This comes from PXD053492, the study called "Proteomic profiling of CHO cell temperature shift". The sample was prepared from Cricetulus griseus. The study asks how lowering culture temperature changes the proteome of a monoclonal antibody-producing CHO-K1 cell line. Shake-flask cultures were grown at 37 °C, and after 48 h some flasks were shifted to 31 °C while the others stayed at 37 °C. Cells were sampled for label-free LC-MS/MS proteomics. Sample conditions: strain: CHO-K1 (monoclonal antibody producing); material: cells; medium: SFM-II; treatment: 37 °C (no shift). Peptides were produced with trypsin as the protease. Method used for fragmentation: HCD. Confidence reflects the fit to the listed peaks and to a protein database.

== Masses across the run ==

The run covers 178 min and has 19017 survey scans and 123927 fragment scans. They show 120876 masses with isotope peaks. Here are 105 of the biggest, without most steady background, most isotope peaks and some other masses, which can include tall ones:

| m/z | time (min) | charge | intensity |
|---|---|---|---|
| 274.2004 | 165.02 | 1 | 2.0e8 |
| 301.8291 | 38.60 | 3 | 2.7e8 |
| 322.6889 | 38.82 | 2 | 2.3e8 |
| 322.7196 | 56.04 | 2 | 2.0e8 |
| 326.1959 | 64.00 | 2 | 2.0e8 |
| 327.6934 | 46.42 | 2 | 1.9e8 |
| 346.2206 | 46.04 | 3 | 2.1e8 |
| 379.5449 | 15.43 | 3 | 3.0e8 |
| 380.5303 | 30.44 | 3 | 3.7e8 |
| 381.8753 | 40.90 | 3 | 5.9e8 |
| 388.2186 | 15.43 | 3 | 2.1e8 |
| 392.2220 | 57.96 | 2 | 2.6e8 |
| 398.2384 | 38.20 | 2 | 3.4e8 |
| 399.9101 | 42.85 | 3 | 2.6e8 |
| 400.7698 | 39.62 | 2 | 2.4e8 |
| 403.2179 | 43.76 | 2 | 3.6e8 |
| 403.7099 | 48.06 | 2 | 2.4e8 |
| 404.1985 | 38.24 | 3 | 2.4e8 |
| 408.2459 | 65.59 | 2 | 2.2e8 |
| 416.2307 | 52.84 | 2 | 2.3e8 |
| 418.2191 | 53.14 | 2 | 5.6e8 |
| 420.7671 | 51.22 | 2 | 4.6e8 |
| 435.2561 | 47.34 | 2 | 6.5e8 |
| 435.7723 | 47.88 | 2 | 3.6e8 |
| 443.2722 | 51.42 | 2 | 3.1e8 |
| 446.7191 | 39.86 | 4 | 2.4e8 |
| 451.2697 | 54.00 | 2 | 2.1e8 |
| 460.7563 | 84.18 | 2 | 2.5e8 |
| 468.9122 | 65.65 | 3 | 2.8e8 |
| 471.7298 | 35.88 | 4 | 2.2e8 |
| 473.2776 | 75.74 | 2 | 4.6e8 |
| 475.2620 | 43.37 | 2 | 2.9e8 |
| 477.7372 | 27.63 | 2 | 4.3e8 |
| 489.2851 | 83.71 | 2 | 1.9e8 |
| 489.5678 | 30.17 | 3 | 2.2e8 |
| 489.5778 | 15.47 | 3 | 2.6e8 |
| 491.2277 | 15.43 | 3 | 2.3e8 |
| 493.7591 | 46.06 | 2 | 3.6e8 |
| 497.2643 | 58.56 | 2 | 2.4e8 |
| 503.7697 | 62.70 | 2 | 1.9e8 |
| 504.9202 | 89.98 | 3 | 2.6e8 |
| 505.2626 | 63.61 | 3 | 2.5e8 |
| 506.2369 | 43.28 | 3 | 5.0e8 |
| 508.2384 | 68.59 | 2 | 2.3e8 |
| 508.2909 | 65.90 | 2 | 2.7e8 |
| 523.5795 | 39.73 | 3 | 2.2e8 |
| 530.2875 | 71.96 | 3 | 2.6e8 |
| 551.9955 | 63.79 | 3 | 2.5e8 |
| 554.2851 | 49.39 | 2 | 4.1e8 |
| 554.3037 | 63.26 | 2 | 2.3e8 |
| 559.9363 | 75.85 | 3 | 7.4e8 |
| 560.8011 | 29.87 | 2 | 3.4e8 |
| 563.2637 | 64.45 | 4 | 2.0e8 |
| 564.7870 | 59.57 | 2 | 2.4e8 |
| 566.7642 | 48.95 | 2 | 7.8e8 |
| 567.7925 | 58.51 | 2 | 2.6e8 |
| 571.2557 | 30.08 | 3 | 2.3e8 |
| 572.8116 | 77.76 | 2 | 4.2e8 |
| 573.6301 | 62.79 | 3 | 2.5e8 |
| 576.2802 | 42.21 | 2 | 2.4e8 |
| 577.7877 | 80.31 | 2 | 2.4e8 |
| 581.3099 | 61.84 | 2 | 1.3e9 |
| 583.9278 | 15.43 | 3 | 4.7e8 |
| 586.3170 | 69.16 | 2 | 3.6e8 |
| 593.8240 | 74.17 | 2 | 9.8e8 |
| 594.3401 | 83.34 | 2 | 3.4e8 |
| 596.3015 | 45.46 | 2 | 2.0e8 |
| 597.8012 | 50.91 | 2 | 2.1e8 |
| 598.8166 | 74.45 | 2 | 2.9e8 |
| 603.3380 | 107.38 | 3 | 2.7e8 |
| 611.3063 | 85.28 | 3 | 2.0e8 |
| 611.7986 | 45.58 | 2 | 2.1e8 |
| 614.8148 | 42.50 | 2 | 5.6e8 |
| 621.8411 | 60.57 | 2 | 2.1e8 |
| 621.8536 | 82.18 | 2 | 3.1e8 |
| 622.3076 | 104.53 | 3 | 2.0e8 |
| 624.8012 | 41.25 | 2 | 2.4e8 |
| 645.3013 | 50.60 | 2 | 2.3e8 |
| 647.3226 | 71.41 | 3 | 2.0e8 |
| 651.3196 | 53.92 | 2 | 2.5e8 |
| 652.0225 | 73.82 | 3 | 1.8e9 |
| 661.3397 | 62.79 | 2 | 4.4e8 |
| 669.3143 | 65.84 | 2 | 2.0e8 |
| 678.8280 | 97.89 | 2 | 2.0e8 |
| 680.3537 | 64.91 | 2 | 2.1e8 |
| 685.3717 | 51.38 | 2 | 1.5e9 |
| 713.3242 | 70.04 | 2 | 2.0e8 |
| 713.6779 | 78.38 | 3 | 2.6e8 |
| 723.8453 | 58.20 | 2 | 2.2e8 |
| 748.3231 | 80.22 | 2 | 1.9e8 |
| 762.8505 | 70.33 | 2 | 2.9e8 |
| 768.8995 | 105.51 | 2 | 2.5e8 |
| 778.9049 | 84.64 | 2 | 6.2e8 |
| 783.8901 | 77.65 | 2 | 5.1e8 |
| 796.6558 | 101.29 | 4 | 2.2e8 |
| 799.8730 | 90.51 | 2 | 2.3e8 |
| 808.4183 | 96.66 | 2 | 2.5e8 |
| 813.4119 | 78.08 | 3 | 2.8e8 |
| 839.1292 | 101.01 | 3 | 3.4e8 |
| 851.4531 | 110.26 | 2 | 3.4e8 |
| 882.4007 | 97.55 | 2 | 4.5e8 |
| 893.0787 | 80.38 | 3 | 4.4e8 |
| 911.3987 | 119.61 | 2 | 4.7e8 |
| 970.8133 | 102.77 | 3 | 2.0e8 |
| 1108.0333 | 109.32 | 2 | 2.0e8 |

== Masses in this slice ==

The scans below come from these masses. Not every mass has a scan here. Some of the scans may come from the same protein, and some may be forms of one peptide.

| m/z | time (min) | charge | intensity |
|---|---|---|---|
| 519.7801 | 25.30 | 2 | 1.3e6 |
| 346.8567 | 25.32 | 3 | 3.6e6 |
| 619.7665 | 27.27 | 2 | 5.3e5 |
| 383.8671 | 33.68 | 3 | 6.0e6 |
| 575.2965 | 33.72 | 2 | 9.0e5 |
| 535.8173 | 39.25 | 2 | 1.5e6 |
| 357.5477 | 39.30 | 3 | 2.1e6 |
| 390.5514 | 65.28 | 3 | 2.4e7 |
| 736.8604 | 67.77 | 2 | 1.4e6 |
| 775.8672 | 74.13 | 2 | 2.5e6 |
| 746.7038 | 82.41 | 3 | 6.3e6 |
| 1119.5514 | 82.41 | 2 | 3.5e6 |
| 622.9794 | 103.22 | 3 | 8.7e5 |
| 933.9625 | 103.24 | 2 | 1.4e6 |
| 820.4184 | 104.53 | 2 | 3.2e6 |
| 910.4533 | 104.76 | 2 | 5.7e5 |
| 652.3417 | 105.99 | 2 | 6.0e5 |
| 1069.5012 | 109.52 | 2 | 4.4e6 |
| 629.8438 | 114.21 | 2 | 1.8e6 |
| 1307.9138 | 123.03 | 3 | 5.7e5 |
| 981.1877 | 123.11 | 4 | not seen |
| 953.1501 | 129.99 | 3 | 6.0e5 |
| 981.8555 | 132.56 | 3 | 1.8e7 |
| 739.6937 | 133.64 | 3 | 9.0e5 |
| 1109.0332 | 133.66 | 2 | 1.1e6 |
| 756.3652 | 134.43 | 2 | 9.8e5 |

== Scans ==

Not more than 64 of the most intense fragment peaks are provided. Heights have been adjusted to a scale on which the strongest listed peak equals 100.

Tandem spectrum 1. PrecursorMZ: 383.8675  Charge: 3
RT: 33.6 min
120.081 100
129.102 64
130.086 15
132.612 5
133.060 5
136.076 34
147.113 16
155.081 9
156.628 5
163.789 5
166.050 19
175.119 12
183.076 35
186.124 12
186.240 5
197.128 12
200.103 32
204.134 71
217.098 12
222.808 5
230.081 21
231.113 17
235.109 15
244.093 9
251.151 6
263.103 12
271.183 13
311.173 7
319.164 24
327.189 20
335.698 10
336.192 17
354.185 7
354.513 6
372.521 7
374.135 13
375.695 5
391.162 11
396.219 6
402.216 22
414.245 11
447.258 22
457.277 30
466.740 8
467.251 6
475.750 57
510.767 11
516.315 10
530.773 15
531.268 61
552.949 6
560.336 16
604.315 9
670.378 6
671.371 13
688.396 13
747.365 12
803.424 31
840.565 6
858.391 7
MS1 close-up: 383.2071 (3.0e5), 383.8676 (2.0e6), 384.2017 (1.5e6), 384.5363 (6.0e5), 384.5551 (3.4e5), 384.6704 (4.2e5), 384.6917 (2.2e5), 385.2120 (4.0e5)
Peak annotations: 120.08 imm. F; 204.13 y2; 129.10 y1-H2O; 531.27 y9-NH3++; 475.75 y8++; 183.08 b2-NH3; 200.10 b2; 803.42 y7; 319.16 y3; 402.22 y7++; 447.26 y4; 336.19 y6-NH3++; 560.34 y5; 147.11 y1; 130.09 y1-NH3; 530.77 y9-H2O++; 235.11 internal FD-CO; 671.37 y6-NH3; 688.40 y6; 263.10 internal FD; 186.12 y2-H2O; 391.16 internal QFD; 335.70 y6-H2O++; 244.09 internal DQ; 466.74 y8-H2O++
Best candidate: AQFDQLKDGK
Confidence: 99%
Alternatives: none in contention
From: Plectin (LOC113834516, A0A8C2MMF7)

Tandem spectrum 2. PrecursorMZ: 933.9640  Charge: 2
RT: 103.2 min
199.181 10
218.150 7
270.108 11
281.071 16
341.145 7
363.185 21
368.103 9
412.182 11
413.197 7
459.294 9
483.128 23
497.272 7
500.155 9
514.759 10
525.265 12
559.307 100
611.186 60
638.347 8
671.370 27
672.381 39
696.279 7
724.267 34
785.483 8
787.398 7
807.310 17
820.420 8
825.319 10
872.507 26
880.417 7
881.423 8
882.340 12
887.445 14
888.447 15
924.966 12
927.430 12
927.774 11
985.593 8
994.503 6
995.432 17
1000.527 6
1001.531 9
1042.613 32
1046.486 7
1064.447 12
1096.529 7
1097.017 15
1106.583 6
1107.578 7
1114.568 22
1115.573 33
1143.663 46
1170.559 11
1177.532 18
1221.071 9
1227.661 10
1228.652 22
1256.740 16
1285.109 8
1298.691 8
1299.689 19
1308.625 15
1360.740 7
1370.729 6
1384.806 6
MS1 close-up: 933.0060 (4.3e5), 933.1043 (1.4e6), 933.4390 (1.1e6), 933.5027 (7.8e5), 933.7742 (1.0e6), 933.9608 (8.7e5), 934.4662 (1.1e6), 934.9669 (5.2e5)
Peak annotations: 559.31 y5; 611.19 b5; 1143.66 y11; 724.27 b6; 1042.61 y10; 872.51 y8; 483.13 b4; 363.19 y3; 1177.53 b11-H2O; 807.31 b7-H2O; 995.43 b9; 281.07 b2; 1256.74 y12; 1308.63 b12; 882.34 b8; 924.97 p-H2O++; 1064.45 b10-H2O; 825.32 b7; 368.10 b3; 785.48 y7; 985.59 y9; 696.28 a6; 1384.81 y13
Best candidate: C[+39.9949]HSDQLTGLSLLPVSEK
Confidence: 75%
Alternatives: anything else, 25%
From: Plectin (LOC113834516, A0A8C2MMF7), if the peptide is right

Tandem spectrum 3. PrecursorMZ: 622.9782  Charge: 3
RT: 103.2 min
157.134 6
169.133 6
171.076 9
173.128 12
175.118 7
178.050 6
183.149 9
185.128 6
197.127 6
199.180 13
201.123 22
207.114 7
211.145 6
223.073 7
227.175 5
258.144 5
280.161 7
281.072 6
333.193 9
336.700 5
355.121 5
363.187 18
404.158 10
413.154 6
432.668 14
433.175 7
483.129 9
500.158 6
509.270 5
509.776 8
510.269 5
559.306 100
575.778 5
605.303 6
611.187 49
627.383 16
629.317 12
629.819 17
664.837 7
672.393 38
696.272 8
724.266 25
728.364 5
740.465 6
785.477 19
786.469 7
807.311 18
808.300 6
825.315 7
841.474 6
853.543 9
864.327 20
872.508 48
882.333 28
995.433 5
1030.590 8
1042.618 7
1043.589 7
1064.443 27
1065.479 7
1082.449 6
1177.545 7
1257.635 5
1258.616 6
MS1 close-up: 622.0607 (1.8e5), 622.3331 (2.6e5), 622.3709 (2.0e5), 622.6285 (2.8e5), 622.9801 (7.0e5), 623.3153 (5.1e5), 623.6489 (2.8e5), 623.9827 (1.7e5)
Peak annotations: 559.31 y5; 611.19 b5; 872.51 y8; 672.39 y6; 882.33 b8; 1064.44 b10-H2O; 724.27 b6; 201.12 internal LS; 864.33 b8-H2O; 785.48 y7; 363.19 y3; 807.31 b7-H2O; 432.67 b8-H2O++; 199.18 internal LL-CO; 173.13 internal LS-CO; 404.16 b7-H2O++; 483.13 b4; 183.15 internal LP-CO; 696.27 a6; 280.16 y5++; 1177.55 b11-H2O; 1042.62 y10; 825.32 b7; 1082.45 b10; 808.30 b7-NH3; 197.13 internal PV; 281.07 b2; 211.15 internal LP; 169.13 internal PV-CO; 227.18 internal LL; 336.70 y6++; 995.43 b9; 258.14 y2-H2O
Best candidate: C[+39.9949]HSDQLTGLSLLPVSEK
Confidence: 75%
Alternatives: anything else, 25%
From: Plectin (LOC113834516, A0A8C2MMF7), if the peptide is right

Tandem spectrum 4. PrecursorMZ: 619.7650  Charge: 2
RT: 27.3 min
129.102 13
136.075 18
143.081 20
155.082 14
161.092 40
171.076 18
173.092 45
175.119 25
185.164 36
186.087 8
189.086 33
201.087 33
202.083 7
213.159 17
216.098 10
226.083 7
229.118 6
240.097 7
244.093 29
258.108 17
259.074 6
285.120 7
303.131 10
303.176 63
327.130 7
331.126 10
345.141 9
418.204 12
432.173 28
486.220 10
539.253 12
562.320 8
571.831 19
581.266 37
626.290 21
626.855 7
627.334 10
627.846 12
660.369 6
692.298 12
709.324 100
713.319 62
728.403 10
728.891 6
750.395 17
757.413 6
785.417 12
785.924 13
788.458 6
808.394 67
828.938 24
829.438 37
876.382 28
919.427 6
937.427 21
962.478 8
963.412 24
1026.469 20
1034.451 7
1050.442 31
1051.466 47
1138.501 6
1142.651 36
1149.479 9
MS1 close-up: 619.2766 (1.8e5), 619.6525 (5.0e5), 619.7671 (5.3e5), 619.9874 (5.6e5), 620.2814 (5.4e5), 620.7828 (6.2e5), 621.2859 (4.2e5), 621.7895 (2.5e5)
Peak annotations: 713.32 y7; 161.09 a2; 189.09 b2; 1050.44 y10; 876.38 y8; 175.12 y1; 963.41 y9; 626.29 y6; 171.08 b2-H2O; 136.08 imm. Y; 258.11 b3-H2O; 539.25 y5; 345.14 b4-H2O
Best candidate: STSSYSSSGYGR
Confidence: 99%
Alternatives: none in contention
From: Plectin (LOC113834516, A0A8C2MMF7)

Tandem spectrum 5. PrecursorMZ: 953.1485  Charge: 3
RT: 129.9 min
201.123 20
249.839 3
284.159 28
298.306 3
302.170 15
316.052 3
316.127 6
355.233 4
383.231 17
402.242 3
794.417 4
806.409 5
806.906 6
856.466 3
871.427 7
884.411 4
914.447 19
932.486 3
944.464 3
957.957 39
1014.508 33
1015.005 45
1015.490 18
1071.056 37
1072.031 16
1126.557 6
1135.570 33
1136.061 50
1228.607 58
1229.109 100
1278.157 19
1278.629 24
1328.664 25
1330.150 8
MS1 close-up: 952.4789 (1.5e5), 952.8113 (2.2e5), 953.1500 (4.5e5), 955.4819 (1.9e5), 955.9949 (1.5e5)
Peak annotations: 1015.01 y16++ isotope; 957.96 y15++; 1071.06 y17++; 1135.57 y18++; 1014.51 y16++; 284.16 b3-H2O; 1328.66 y21++; 201.12 b2; 1278.16 y20++; 914.45 y14++; 383.23 b4-H2O; 302.17 b3; 806.91 y12++ isotope; 1126.56 y18-H2O++; 316.13 internal WE; 806.41 y12++
Best candidate: TVTVWELISSEYFTEEQRQELLR isolated at M+1
Confidence: 90%
Alternatives: none in contention
From: Plectin (LOC113834516, A0A8C2MMF7)

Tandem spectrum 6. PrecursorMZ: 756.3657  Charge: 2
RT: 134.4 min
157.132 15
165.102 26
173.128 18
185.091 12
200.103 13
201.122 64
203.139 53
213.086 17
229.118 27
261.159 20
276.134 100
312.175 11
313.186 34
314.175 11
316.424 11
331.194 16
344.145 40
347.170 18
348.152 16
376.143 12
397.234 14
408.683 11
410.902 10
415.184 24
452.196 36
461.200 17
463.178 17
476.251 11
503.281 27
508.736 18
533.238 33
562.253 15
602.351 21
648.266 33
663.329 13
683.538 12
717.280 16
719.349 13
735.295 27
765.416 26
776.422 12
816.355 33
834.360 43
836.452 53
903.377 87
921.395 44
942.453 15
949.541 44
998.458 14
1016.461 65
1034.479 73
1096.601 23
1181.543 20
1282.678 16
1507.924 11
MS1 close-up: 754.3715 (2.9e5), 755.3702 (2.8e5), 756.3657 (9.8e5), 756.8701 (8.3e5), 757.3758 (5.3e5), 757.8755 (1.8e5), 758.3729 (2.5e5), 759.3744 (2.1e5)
Peak annotations: 276.13 internal FQ; 903.38 b9-H2O; 1034.48 b10; 1016.46 b10-H2O; 201.12 internal SL; 203.14 y2; 921.40 b9; 834.36 b8; 313.19 y3-H2O; 648.27 b6; 816.36 b8-H2O; 735.30 b7; 1181.54 b11; 261.16 internal LF; 347.17 internal FQA; 173.13 internal SL-CO; 213.09 b2; 463.18 b4; 331.19 y3; 717.28 b7-H2O; 348.15 a3; 200.10 internal QA; 185.09 a2; 376.14 b3; 314.18 y3-NH3; 476.25 internal SLFQ
Best candidate: DPYSGQSVSLFQAL
Confidence: 99%
Alternatives: none in contention
From: Plectin (LOC113834516, A0A8C2MMF7)

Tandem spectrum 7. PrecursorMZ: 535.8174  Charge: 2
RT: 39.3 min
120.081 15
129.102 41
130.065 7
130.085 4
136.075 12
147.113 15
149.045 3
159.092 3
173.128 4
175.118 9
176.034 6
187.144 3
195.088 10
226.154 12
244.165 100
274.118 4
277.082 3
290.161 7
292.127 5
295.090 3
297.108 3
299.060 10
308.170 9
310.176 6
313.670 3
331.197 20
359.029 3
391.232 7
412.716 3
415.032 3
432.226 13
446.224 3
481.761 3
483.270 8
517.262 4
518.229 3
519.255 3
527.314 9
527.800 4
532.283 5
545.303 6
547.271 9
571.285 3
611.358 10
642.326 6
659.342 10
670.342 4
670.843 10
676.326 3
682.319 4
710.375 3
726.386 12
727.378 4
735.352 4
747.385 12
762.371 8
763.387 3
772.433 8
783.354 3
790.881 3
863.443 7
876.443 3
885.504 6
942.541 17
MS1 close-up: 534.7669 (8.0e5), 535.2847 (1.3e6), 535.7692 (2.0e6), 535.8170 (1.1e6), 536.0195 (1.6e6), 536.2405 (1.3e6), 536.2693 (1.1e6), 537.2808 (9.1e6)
Peak annotations: 942.54 y9; 659.34 y6; 175.12 y1; 527.31 p-NH3++; 772.43 y7; 642.33 y6-NH3; 885.50 y8; 545.30 y5
Best candidate: KGLLNAEVAR
Confidence: 90%
Alternatives: none in contention
From: Plectin (LOC113834516, A0A8C2MMF7)

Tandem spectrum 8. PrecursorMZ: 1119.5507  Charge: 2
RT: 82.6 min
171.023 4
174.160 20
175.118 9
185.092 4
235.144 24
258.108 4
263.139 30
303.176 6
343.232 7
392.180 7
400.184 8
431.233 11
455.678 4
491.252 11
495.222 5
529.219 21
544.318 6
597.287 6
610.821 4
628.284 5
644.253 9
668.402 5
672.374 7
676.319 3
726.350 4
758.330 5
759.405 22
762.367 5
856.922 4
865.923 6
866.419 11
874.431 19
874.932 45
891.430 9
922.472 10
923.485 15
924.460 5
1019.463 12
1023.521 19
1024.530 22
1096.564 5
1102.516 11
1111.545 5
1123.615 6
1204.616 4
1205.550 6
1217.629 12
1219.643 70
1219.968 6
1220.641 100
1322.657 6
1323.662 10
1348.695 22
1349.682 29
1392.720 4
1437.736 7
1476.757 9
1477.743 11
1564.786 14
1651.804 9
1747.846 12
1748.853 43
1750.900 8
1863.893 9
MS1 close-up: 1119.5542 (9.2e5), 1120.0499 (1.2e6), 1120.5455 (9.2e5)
Peak annotations: 1220.64 y10 isotope; 1219.64 y10; 263.14 b2; 235.14 a2; 1024.53 y8 isotope; 1348.70 y11; 759.41 y6; 529.22 internal PSSQE; 874.43 y15++; 1023.52 y8; 1019.46 b9; 1747.85 y15; 866.42 y15-NH3++ isotope; 491.25 b4; 431.23 y3; 922.47 y7; 175.12 y1; 1476.76 y12; 400.18 internal PSSQ; 672.37 y5; 392.18 internal YLD; 303.18 y2; 544.32 y4; 865.92 y15-NH3++; 762.37 b7
Best candidate: VYLDPSSQEPVTYSQLQQR
Confidence: 99%
Alternatives: none in contention
From: Plectin (LOC113834516, A0A8C2MMF7)

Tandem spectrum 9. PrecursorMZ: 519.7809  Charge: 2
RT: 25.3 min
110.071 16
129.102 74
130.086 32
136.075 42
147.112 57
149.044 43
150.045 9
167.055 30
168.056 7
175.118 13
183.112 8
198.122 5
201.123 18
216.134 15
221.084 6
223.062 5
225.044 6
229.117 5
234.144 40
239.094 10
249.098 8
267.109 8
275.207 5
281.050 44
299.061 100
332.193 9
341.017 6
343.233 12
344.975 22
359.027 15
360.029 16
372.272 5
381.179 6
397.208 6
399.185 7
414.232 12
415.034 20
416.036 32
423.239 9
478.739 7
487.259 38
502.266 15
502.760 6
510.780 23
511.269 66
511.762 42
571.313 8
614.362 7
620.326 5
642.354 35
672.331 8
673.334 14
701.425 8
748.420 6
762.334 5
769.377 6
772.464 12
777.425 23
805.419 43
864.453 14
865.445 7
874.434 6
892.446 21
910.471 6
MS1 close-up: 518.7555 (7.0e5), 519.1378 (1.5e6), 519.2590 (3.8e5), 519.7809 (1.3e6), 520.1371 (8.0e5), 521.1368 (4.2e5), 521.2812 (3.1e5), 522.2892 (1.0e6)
Peak annotations: 129.10 y1-H2O; 511.27 p-NH3++; 147.11 y1; 805.42 b7; 136.08 imm. Y; 234.14 y2; 642.35 b6; 130.09 y1-NH3; 777.43 a7; 510.78 p-H2O++; 892.45 b8; 216.13 y2-H2O; 864.45 a8; 571.31 b5; 614.36 a6; 874.43 b8-H2O; 397.21 y3; 769.38 y7
Best candidate: LRDVSAYSK
Confidence: 99%
Alternatives: none in contention
From: Plectin (LOC113834516, A0A8C2MMF7)

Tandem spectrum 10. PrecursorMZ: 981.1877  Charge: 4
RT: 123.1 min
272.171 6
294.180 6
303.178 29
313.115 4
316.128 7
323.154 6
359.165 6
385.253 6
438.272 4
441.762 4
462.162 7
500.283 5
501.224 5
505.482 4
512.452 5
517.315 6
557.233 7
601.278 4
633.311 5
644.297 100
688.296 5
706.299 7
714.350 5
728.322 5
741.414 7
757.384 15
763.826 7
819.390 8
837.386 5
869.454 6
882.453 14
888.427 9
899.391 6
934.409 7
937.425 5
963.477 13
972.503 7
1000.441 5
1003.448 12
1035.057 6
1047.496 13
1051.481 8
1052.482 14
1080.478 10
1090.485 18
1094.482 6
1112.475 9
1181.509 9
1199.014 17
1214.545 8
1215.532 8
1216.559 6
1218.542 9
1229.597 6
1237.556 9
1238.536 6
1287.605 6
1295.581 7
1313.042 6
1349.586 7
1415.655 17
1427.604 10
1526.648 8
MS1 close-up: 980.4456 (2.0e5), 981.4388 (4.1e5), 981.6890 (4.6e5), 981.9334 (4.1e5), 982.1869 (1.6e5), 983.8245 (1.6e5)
Peak annotations: 644.30 y5; 303.18 y2; 1090.49 y9; 757.38 y6; 1047.50 b9; 1003.45 y8; 1218.54 y10; 888.43 y7; 1237.56 b24++; 819.39 b7; 1349.59 y11; 934.41 b8; 706.30 b6; 316.13 internal WE; 688.30 b6-H2O
Best candidate: AFEETQIDIPGGGSHGGSSMSLWEVMQSDMIPEDQR
Confidence: 90%
Alternatives: none in contention
From: Plectin (LOC113834516, A0A8C2MMF7)

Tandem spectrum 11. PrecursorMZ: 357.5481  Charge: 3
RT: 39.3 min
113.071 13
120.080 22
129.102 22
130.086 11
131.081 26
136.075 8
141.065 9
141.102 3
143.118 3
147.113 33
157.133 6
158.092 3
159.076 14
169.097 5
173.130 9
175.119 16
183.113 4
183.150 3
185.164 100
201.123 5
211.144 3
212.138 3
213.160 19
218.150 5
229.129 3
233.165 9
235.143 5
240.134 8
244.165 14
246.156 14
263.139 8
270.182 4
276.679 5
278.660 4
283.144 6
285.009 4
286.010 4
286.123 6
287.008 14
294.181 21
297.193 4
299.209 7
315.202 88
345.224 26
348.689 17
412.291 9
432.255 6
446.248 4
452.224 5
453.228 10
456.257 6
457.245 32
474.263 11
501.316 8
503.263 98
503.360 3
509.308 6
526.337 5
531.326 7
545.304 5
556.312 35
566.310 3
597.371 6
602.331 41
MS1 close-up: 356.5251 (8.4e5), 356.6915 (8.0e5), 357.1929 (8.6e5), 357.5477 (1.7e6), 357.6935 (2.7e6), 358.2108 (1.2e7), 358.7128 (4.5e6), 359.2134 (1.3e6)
Peak annotations: 457.25 y4-NH3; 345.22 y3; 175.12 y1; 246.16 y2; 474.26 y4; 412.29 b4; 299.21 b3; 456.26 y4-H2O; 509.31 b5-NH3; 597.37 b6; 526.34 b5; 169.10 b2-NH3; 545.30 y5; 229.13 y2-NH3; 141.10 b3-H2O++; 158.09 y1-NH3
Best candidate: KGLLNAEVAR
Confidence: 99%
Alternatives: none in contention
From: Plectin (LOC113834516, A0A8C2MMF7)

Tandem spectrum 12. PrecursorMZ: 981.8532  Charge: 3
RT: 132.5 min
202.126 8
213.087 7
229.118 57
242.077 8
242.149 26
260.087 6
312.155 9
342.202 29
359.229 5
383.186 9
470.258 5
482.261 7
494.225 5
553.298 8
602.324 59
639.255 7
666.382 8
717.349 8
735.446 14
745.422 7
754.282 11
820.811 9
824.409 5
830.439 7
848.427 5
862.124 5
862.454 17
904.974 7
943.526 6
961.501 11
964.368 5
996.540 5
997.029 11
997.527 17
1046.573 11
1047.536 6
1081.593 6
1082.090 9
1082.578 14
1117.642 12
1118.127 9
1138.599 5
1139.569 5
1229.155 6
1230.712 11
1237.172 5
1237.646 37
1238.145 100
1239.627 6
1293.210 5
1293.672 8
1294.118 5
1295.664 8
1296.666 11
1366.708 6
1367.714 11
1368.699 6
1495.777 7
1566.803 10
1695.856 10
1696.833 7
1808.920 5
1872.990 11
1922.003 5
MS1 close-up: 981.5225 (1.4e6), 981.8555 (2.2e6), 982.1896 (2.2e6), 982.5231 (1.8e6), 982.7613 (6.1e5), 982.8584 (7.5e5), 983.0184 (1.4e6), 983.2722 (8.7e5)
Peak annotations: 1238.15 y25++ isotope; 602.32 y6; 229.12 b2; 1237.65 y25++; 342.20 b3; 242.15 internal LQ; 997.53 y20++ isotope; 1117.64 b11-H2O; 1296.67 y13 isotope; 997.03 y20++; 1230.71 b12-H2O; 961.50 y19++; 1046.57 y21++; 1566.80 y16; 1695.86 y17; 312.16 internal PDV; 1082.09 y22++; 1295.66 y13; 553.30 internal PDVAVA; 717.35 y7; 1495.78 y15; 904.97 y18++; 213.09 internal PD; 482.26 internal PDVAV; 830.44 y8; 943.53 y9; 1366.71 y14; 1229.16 y25-NH3++; 1808.92 y18; 470.26 b4; 848.43 y17++; 1922.00 y19
Best candidate: DLLQPDVAVALLEAQ[+0.9840]AGTGHIIDPATSAR
Confidence: 55%
Alternatives: anything else, 45%
From: Plectin (LOC113834516, A0A8C2MMF7), if the peptide is right

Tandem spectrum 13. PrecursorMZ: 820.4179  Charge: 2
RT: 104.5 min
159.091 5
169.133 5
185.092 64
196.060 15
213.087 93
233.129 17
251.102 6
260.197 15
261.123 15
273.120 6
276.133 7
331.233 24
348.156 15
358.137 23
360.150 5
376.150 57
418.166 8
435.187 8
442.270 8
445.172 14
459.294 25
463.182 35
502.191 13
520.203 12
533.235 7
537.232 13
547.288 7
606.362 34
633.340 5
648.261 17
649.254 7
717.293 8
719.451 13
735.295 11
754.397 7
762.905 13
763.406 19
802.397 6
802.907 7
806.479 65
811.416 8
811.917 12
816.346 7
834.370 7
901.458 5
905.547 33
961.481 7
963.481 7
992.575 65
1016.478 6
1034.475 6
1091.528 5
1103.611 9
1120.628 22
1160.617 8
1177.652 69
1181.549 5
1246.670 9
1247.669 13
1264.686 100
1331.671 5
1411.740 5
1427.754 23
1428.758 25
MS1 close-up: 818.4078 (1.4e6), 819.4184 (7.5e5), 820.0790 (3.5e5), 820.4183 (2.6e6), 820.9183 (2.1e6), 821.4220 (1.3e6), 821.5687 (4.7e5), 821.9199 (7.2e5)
Relative to scan 6, the neutral mass is about 128.10 Da heavier. Shared peaks include scan 6's b2, b3, b4, b6, b7, b8, b10 and b11. Shifted by that mass: that scan's y3 to 459.29 (y4 here).
Peak annotations: 1264.69 y12; 213.09 b2; 1177.65 y11; 806.48 y7; 992.58 y9; 185.09 a2; 376.15 b3; 463.18 b4; 606.36 y5; 905.55 y8; 459.29 y4; 1428.76 y13 isotope; 331.23 y3; 358.14 b3-H2O; 1427.75 y13; 1120.63 y10; 763.41 y14++ isotope; 648.26 b6; 233.13 internal PY-CO; 261.12 internal PY; 348.16 a3; 260.20 y2; 445.17 b4-H2O; 762.91 y14++; 1247.67 y12-NH3; 719.45 y6; 502.19 b5-H2O; 520.20 b5; 811.92 p-NH3++; 735.30 b7; 1246.67 y12-H2O; 1103.61 y10-NH3; 435.19 a4; 1160.62 y11-NH3; 717.29 b7-H2O; 811.42 p-H2O++; 442.27 y4-NH3; 834.37 b8; 754.40 y14-NH3++; 533.24 internal PYSGQ; 816.35 b8-H2O; 276.13 internal FQ; 251.10 internal YS; 273.12 internal SGQ; 1016.48 b10-H2O; 1034.48 b10; 1181.55 b11; 360.15 internal SGQS
Best candidate: DPYSGQSVSLFQALK
Confidence: 99%
Alternatives: none in contention
From: Plectin (LOC113834516, A0A8C2MMF7)

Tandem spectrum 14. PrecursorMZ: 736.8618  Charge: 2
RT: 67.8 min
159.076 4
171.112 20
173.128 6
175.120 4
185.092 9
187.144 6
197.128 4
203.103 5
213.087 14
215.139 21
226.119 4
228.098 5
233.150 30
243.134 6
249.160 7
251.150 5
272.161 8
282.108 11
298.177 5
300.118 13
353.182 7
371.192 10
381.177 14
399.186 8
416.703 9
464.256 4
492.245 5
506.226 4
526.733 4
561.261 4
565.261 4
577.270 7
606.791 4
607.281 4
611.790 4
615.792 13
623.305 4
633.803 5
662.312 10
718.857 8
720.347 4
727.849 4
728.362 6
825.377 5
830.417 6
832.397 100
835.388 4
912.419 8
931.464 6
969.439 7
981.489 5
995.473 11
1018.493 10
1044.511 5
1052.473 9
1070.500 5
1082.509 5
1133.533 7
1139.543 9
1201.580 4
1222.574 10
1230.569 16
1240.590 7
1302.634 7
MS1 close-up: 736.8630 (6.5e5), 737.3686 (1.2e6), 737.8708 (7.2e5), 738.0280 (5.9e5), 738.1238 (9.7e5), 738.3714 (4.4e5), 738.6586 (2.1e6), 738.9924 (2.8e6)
Peak annotations: 233.15 y2; 215.14 y2-H2O; 171.11 b2; 995.47 b9; 662.31 b13-H2O++; 1222.57 b12-H2O; 1139.54 b11; 272.16 b3; 1240.59 b12; 1302.63 y12; 728.36 p-NH3++; 1082.51 b10; 981.49 y9; 492.25 b5; 1201.58 y11; 720.35 y7-H2O; 506.23 internal PYSGT; 561.26 b11-H2O++; 835.39 y8-H2O; 623.31 y6-H2O; 727.85 p-H2O++; 611.79 b12-H2O++
Best candidate: AVTGYKDPYSGTTI
Confidence: 99%
Alternatives: none in contention
From: Plectin (LOC113834516, A0A8C2MMF7)

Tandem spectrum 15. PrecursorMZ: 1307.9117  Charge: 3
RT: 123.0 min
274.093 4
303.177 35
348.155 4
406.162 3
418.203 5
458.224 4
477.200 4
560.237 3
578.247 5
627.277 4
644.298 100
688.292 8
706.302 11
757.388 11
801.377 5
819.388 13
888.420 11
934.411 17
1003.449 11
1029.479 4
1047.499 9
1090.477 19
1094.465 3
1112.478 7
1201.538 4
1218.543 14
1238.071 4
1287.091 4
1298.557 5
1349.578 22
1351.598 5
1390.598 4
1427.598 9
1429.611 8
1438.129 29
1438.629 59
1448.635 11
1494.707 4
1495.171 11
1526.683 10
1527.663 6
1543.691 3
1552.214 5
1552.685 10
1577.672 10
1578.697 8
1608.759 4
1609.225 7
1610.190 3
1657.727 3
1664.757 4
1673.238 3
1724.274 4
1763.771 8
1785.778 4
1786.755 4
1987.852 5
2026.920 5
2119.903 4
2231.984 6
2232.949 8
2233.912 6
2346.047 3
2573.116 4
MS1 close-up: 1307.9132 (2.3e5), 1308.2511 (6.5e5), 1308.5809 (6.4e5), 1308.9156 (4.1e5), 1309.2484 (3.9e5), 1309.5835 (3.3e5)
The same neutral mass as scan 10, at another charge and at about the same time. The peaks in common include that scan's y2, y5, y6, y7, y8, y9, y10 and y11.
Peak annotations: 644.30 y5; 1438.63 y27++ isotope; 303.18 y2; 1438.13 y27++; 1349.58 y11; 1090.48 y9; 934.41 b8; 1218.54 y10; 819.39 b7; 706.30 b6; 888.42 y7; 1003.45 y8; 757.39 y6; 1448.64 y12; 1577.67 y13; 1047.50 b9; 688.29 b6-H2O; 1429.61 y27-NH3++; 1763.77 y14; 1578.70 b16-H2O; 801.38 b7-H2O; 578.25 b5; 418.20 y3; 1029.48 b9-H2O; 477.20 b4; 458.22 internal TQID; 627.28 y5-NH3; 2573.12 b25; 348.16 b3; 1287.09 b25++; 406.16 internal FEE; 1543.69 y29-NH3++; 560.24 b5-H2O
Best candidate: AFEETQIDIPGGGSHGGSSMSLWEVMQSDMIPEDQR
Confidence: 99%
Alternatives: none in contention
From: Plectin (LOC113834516, A0A8C2MMF7)

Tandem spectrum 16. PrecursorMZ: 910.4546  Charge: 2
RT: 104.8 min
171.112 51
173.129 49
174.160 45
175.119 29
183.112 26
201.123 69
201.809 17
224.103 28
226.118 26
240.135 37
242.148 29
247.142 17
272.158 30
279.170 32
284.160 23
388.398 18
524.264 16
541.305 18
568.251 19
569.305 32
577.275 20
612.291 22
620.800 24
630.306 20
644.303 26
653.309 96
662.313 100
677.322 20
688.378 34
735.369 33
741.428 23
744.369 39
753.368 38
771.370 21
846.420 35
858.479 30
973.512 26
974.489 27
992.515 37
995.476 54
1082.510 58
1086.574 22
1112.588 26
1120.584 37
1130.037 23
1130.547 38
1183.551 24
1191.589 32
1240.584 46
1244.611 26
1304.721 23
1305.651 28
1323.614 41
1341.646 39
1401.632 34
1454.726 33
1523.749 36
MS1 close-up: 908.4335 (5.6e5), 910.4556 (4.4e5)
Against scan 14, the neutral mass is about 347.19 Da heavier. Recurring here: that scan's b2, b3, b9, b10 and b12.
Peak annotations: 662.31 b13-H2O++; 1082.51 b10; 995.48 b9; 171.11 b2; 1240.58 b12; 1323.61 b13-H2O; 1341.65 b13; 1523.75 b15-H2O; 735.37 b7; 1454.73 b14; 279.17 y2; 272.16 b3; 620.80 b12++; 612.29 b12-NH3++; 771.37 b15++
Best candidate: AVTGYKDPYSGTTISLF
Confidence: 99%
Alternatives: none in contention
From: Plectin (LOC113834516, A0A8C2MMF7)

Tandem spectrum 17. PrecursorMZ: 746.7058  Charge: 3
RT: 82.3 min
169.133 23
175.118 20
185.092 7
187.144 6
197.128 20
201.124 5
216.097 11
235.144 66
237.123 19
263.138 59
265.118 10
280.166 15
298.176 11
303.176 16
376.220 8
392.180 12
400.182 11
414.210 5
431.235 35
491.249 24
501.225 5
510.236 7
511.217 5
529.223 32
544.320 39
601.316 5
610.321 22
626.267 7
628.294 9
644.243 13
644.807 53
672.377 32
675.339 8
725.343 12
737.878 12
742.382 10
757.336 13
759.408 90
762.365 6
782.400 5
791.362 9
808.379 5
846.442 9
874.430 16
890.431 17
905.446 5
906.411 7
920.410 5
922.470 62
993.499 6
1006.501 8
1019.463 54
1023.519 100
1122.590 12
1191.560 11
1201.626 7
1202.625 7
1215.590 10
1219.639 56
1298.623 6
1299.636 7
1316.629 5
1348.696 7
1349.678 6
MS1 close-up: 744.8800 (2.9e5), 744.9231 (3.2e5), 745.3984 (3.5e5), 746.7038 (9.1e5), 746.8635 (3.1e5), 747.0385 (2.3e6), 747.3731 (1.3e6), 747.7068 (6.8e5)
Same neutral mass as scan 8, at another charge and at about the same time. Shared peaks include scan 8's y4, y5, y6, y7, y8, y10, y11 and y15++.
Peak annotations: 1023.52 y8; 759.41 y6; 235.14 a2; 922.47 y7; 263.14 b2; 1219.64 y10; 1019.46 b9; 544.32 y4; 431.24 y3; 672.38 y5; 529.22 internal PSSQE; 491.25 b4; 169.13 internal PV-CO; 610.32 y10++; 175.12 y1; 197.13 internal PV; 237.12 internal TY-CO; 890.43 b8; 303.18 y2; 874.43 y15++; 280.17 internal PVT-H2O; 1122.59 y9; 392.18 internal YLD; 216.10 internal SQ; 400.18 internal PSSQ; 298.18 internal PVT; 265.12 internal TY; 1215.59 b11; 742.38 y6-NH3; 376.22 b3; 675.34 b6; 1006.50 y8-NH3; 1348.70 y11; 1202.63 y10-NH3; 1299.64 b12-H2O isotope; 1201.63 y10-H2O; 185.09 internal PS; 762.37 b7; 1298.62 b12-H2O; 201.12 internal VT; 905.45 y7-NH3; 601.32 y10-H2O++; 414.21 y3-NH3; 1316.63 b12; 782.40 y13++
Best candidate: VYLDPSSQEPVTYSQLQQR
Confidence: 99%
Alternatives: none in contention
From: Plectin (LOC113834516, A0A8C2MMF7)

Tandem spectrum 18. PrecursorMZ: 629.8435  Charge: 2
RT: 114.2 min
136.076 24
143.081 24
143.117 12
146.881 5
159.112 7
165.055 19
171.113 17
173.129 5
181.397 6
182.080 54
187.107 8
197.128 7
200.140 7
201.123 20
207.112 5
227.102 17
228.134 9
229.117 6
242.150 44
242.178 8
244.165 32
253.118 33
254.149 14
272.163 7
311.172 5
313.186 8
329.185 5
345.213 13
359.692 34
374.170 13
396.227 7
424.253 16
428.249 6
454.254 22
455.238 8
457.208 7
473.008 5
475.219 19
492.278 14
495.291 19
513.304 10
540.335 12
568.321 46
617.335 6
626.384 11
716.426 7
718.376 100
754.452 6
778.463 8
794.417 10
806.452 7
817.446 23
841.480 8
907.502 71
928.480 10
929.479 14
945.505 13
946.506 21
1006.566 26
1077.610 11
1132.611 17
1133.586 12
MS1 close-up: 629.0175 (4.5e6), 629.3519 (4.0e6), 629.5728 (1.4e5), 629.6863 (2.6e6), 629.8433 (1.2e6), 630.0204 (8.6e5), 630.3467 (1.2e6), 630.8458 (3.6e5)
Peak annotations: 907.50 b8; 182.08 y1; 568.32 b5; 253.12 y2; 1006.57 b9; 136.08 imm. Y; 454.25 b8++; 171.11 b2; 143.12 a2; 1077.61 b10; 778.46 b7; 455.24 b4
Best candidate: LGFHLPLEVAY
Confidence: 99%
Alternatives: none in contention
From: Plectin (LOC113834516, A0A8C2MMF7)

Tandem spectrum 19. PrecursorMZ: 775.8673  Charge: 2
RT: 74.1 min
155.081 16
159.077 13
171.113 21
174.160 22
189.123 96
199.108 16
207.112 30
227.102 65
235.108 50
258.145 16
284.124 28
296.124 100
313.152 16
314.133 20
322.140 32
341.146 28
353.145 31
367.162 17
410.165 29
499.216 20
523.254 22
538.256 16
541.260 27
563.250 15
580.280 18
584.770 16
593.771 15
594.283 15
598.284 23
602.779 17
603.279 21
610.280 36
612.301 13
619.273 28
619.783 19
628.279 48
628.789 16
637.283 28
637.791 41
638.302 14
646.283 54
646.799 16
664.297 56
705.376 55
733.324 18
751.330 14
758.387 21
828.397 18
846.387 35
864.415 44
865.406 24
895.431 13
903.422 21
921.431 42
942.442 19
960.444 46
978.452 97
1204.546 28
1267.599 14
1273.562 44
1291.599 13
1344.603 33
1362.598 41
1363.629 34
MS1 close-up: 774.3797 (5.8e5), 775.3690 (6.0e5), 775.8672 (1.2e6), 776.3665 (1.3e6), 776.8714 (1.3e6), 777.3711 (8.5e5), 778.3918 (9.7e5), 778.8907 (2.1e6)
Peak annotations: 296.12 internal PES-H2O; 978.45 b11; 189.12 y2; 227.10 internal PE; 664.30 b7; 646.28 b7-H2O; 235.11 b2; 960.44 b11-H2O; 864.42 b9; 1273.56 b14-H2O; 921.43 b10; 1362.60 b15; 846.39 b9-H2O; 1344.60 b15-H2O; 322.14 b3; 207.11 a2; 341.15 internal GGPE; 284.12 internal GPE; 1204.55 b13; 903.42 b10-H2O; 171.11 y2-H2O; 314.13 internal PES; 733.32 b8-H2O; 199.11 internal PE-CO; 258.15 internal SLG; 313.15 internal ASGP; 155.08 internal GP; 563.25 b6; 751.33 b8; 612.30 y7-H2O; 1291.60 b14; 159.08 internal AS
Best candidate: YASGPSTSLGGPESAVA
Confidence: 99%
Alternatives: none in contention
From: Plectin (LOC113834516, A0A8C2MMF7)

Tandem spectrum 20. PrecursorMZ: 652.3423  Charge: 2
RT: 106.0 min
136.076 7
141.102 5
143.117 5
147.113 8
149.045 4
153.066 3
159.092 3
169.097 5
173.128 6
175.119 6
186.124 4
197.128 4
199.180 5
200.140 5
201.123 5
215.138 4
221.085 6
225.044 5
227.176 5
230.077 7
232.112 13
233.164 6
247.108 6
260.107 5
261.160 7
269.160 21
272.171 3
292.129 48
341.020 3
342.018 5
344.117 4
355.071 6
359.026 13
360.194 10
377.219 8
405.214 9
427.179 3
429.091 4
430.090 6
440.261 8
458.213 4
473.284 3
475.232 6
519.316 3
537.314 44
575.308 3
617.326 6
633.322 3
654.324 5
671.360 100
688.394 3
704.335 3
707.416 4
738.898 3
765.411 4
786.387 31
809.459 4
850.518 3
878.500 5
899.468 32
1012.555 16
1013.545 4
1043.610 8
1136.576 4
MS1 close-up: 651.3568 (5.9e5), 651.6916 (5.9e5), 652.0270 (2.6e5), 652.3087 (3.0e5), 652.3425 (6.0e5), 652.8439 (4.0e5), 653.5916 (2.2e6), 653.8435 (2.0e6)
Peak annotations: 671.36 y5; 292.13 b3; 899.47 y7; 786.39 y6; 1012.56 y8; 405.21 b4; 377.22 a4; 261.16 internal FL; 175.12 y1; 233.16 internal FL-CO; 227.18 internal LL; 199.18 internal LL-CO; 197.13 internal PV; 458.21 y3-NH3; 633.32 b6; 159.09 imm. W
Best candidate: SGFLLDPVWNR
Confidence: 99%
Alternatives: none in contention
From: Plectin (LOC113834516, A0A8C2MMF7)

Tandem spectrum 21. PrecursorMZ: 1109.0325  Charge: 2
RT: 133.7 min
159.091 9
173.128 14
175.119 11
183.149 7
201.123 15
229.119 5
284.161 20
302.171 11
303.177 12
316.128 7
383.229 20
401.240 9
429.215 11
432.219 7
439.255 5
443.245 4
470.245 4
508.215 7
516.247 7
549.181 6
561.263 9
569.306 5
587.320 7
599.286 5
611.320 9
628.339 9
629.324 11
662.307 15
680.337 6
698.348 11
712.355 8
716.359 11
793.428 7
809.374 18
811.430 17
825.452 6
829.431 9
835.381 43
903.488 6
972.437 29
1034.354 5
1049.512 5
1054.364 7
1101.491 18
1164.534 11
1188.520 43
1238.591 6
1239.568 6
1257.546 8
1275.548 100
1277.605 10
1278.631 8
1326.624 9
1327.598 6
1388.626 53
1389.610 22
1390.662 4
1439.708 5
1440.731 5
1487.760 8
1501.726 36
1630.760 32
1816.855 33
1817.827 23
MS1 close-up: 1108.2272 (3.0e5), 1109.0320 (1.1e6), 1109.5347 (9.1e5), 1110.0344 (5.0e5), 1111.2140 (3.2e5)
Peak annotations: 1275.55 y10; 1388.63 y11; 1188.52 y9; 1501.73 y12; 1816.86 y14; 1630.76 y13; 972.44 y7; 284.16 b3-H2O; 383.23 b4-H2O; 1101.49 y8; 809.37 y6; 811.43 b7-H2O; 201.12 b2; 662.31 y5; 173.13 a2; 303.18 y2; 698.35 b6-H2O; 302.17 b3; 175.12 y1; 716.36 b6; 429.22 internal WEL; 401.24 b4; 561.26 y4; 159.09 imm. W; 829.43 b7; 1257.55 y10-H2O; 432.22 y3; 587.32 b5; 516.25 internal TVWE; 316.13 internal WE; 1049.51 y17-H2O++; 569.31 b5-H2O
Best candidate: TVTVWELISSEYFTEEQR
Confidence: 99%
Alternatives: none in contention
From: Plectin (LOC113834516, A0A8C2MMF7)

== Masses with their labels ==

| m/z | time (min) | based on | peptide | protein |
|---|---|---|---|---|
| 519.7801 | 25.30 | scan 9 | LRDVSAYSK | Plectin (A0A8C2MMF7) |
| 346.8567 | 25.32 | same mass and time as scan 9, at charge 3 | LRDVSAYSK | Plectin (A0A8C2MMF7) |
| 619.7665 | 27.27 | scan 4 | STSSYSSSGYGR | Plectin (A0A8C2MMF7) |
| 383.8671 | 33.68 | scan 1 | AQFDQLKDGK | Plectin (A0A8C2MMF7) |
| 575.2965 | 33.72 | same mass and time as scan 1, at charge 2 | AQFDQLKDGK | Plectin (A0A8C2MMF7) |
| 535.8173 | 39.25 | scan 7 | KGLLNAEVAR | Plectin (A0A8C2MMF7) |
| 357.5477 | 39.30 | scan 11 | KGLLNAEVAR | Plectin (A0A8C2MMF7) |
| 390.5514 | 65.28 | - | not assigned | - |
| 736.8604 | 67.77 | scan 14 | AVTGYKDPYSGTTI | Plectin (A0A8C2MMF7) |
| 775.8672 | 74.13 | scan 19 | YASGPSTSLGGPESAVA | Plectin (A0A8C2MMF7) |
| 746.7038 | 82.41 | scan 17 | VYLDPSSQEPVTYSQLQQR | Plectin (A0A8C2MMF7) |
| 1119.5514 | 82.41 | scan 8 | VYLDPSSQEPVTYSQLQQR | Plectin (A0A8C2MMF7) |
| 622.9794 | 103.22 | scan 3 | C[+39.9949]HSDQLTGLSLLPVSEK (uncertain) | Plectin (A0A8C2MMF7), if the peptide is right |
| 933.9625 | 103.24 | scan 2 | C[+39.9949]HSDQLTGLSLLPVSEK (uncertain) | Plectin (A0A8C2MMF7), if the peptide is right |
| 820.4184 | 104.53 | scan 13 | DPYSGQSVSLFQALK | Plectin (A0A8C2MMF7) |
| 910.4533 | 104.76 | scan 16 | AVTGYKDPYSGTTISLF | Plectin (A0A8C2MMF7) |
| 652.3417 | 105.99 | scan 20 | SGFLLDPVWNR | Plectin (A0A8C2MMF7) |
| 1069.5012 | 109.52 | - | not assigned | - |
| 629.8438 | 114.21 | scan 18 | LGFHLPLEVAY | Plectin (A0A8C2MMF7) |
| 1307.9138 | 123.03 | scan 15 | AFEETQIDIPGGGSHGGSSMSLWEVMQSDMIPEDQR | Plectin (A0A8C2MMF7) |
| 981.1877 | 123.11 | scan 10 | AFEETQIDIPGGGSHGGSSMSLWEVMQSDMIPEDQR | Plectin (A0A8C2MMF7) |
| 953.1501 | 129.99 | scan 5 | TVTVWELISSEYFTEEQRQELLR isolated at M+1 | Plectin (A0A8C2MMF7) |
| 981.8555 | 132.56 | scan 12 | DLLQPDVAVALLEAQ[+0.9840]AGTGHIIDPATSAR (uncertain) | Plectin (A0A8C2MMF7), if the peptide is right |
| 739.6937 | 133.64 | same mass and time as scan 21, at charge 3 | TVTVWELISSEYFTEEQR | Plectin (A0A8C2MMF7) |
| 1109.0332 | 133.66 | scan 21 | TVTVWELISSEYFTEEQR | Plectin (A0A8C2MMF7) |
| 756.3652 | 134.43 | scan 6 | DPYSGQSVSLFQAL | Plectin (A0A8C2MMF7) |

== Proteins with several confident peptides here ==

- Scans 1, 4, 5, 6, 7, 8, 9, 10, 11, 13, 14, 15, 16, 17, 18, 19, 20 and 21: 15 peptides of Plectin (LOC113834516, A0A8C2MMF7). These scans cover residues 2881-2891, 3252-3266, 3325-3343, 3395-3417, 3471-3480, 3577-3593, 3711-3746, 3857-3866, 3959-3969, 4570-4578, 4663-4674 and 4676-4692 of its 4692 residues. Scans 2, 3 and 12 may belong here too.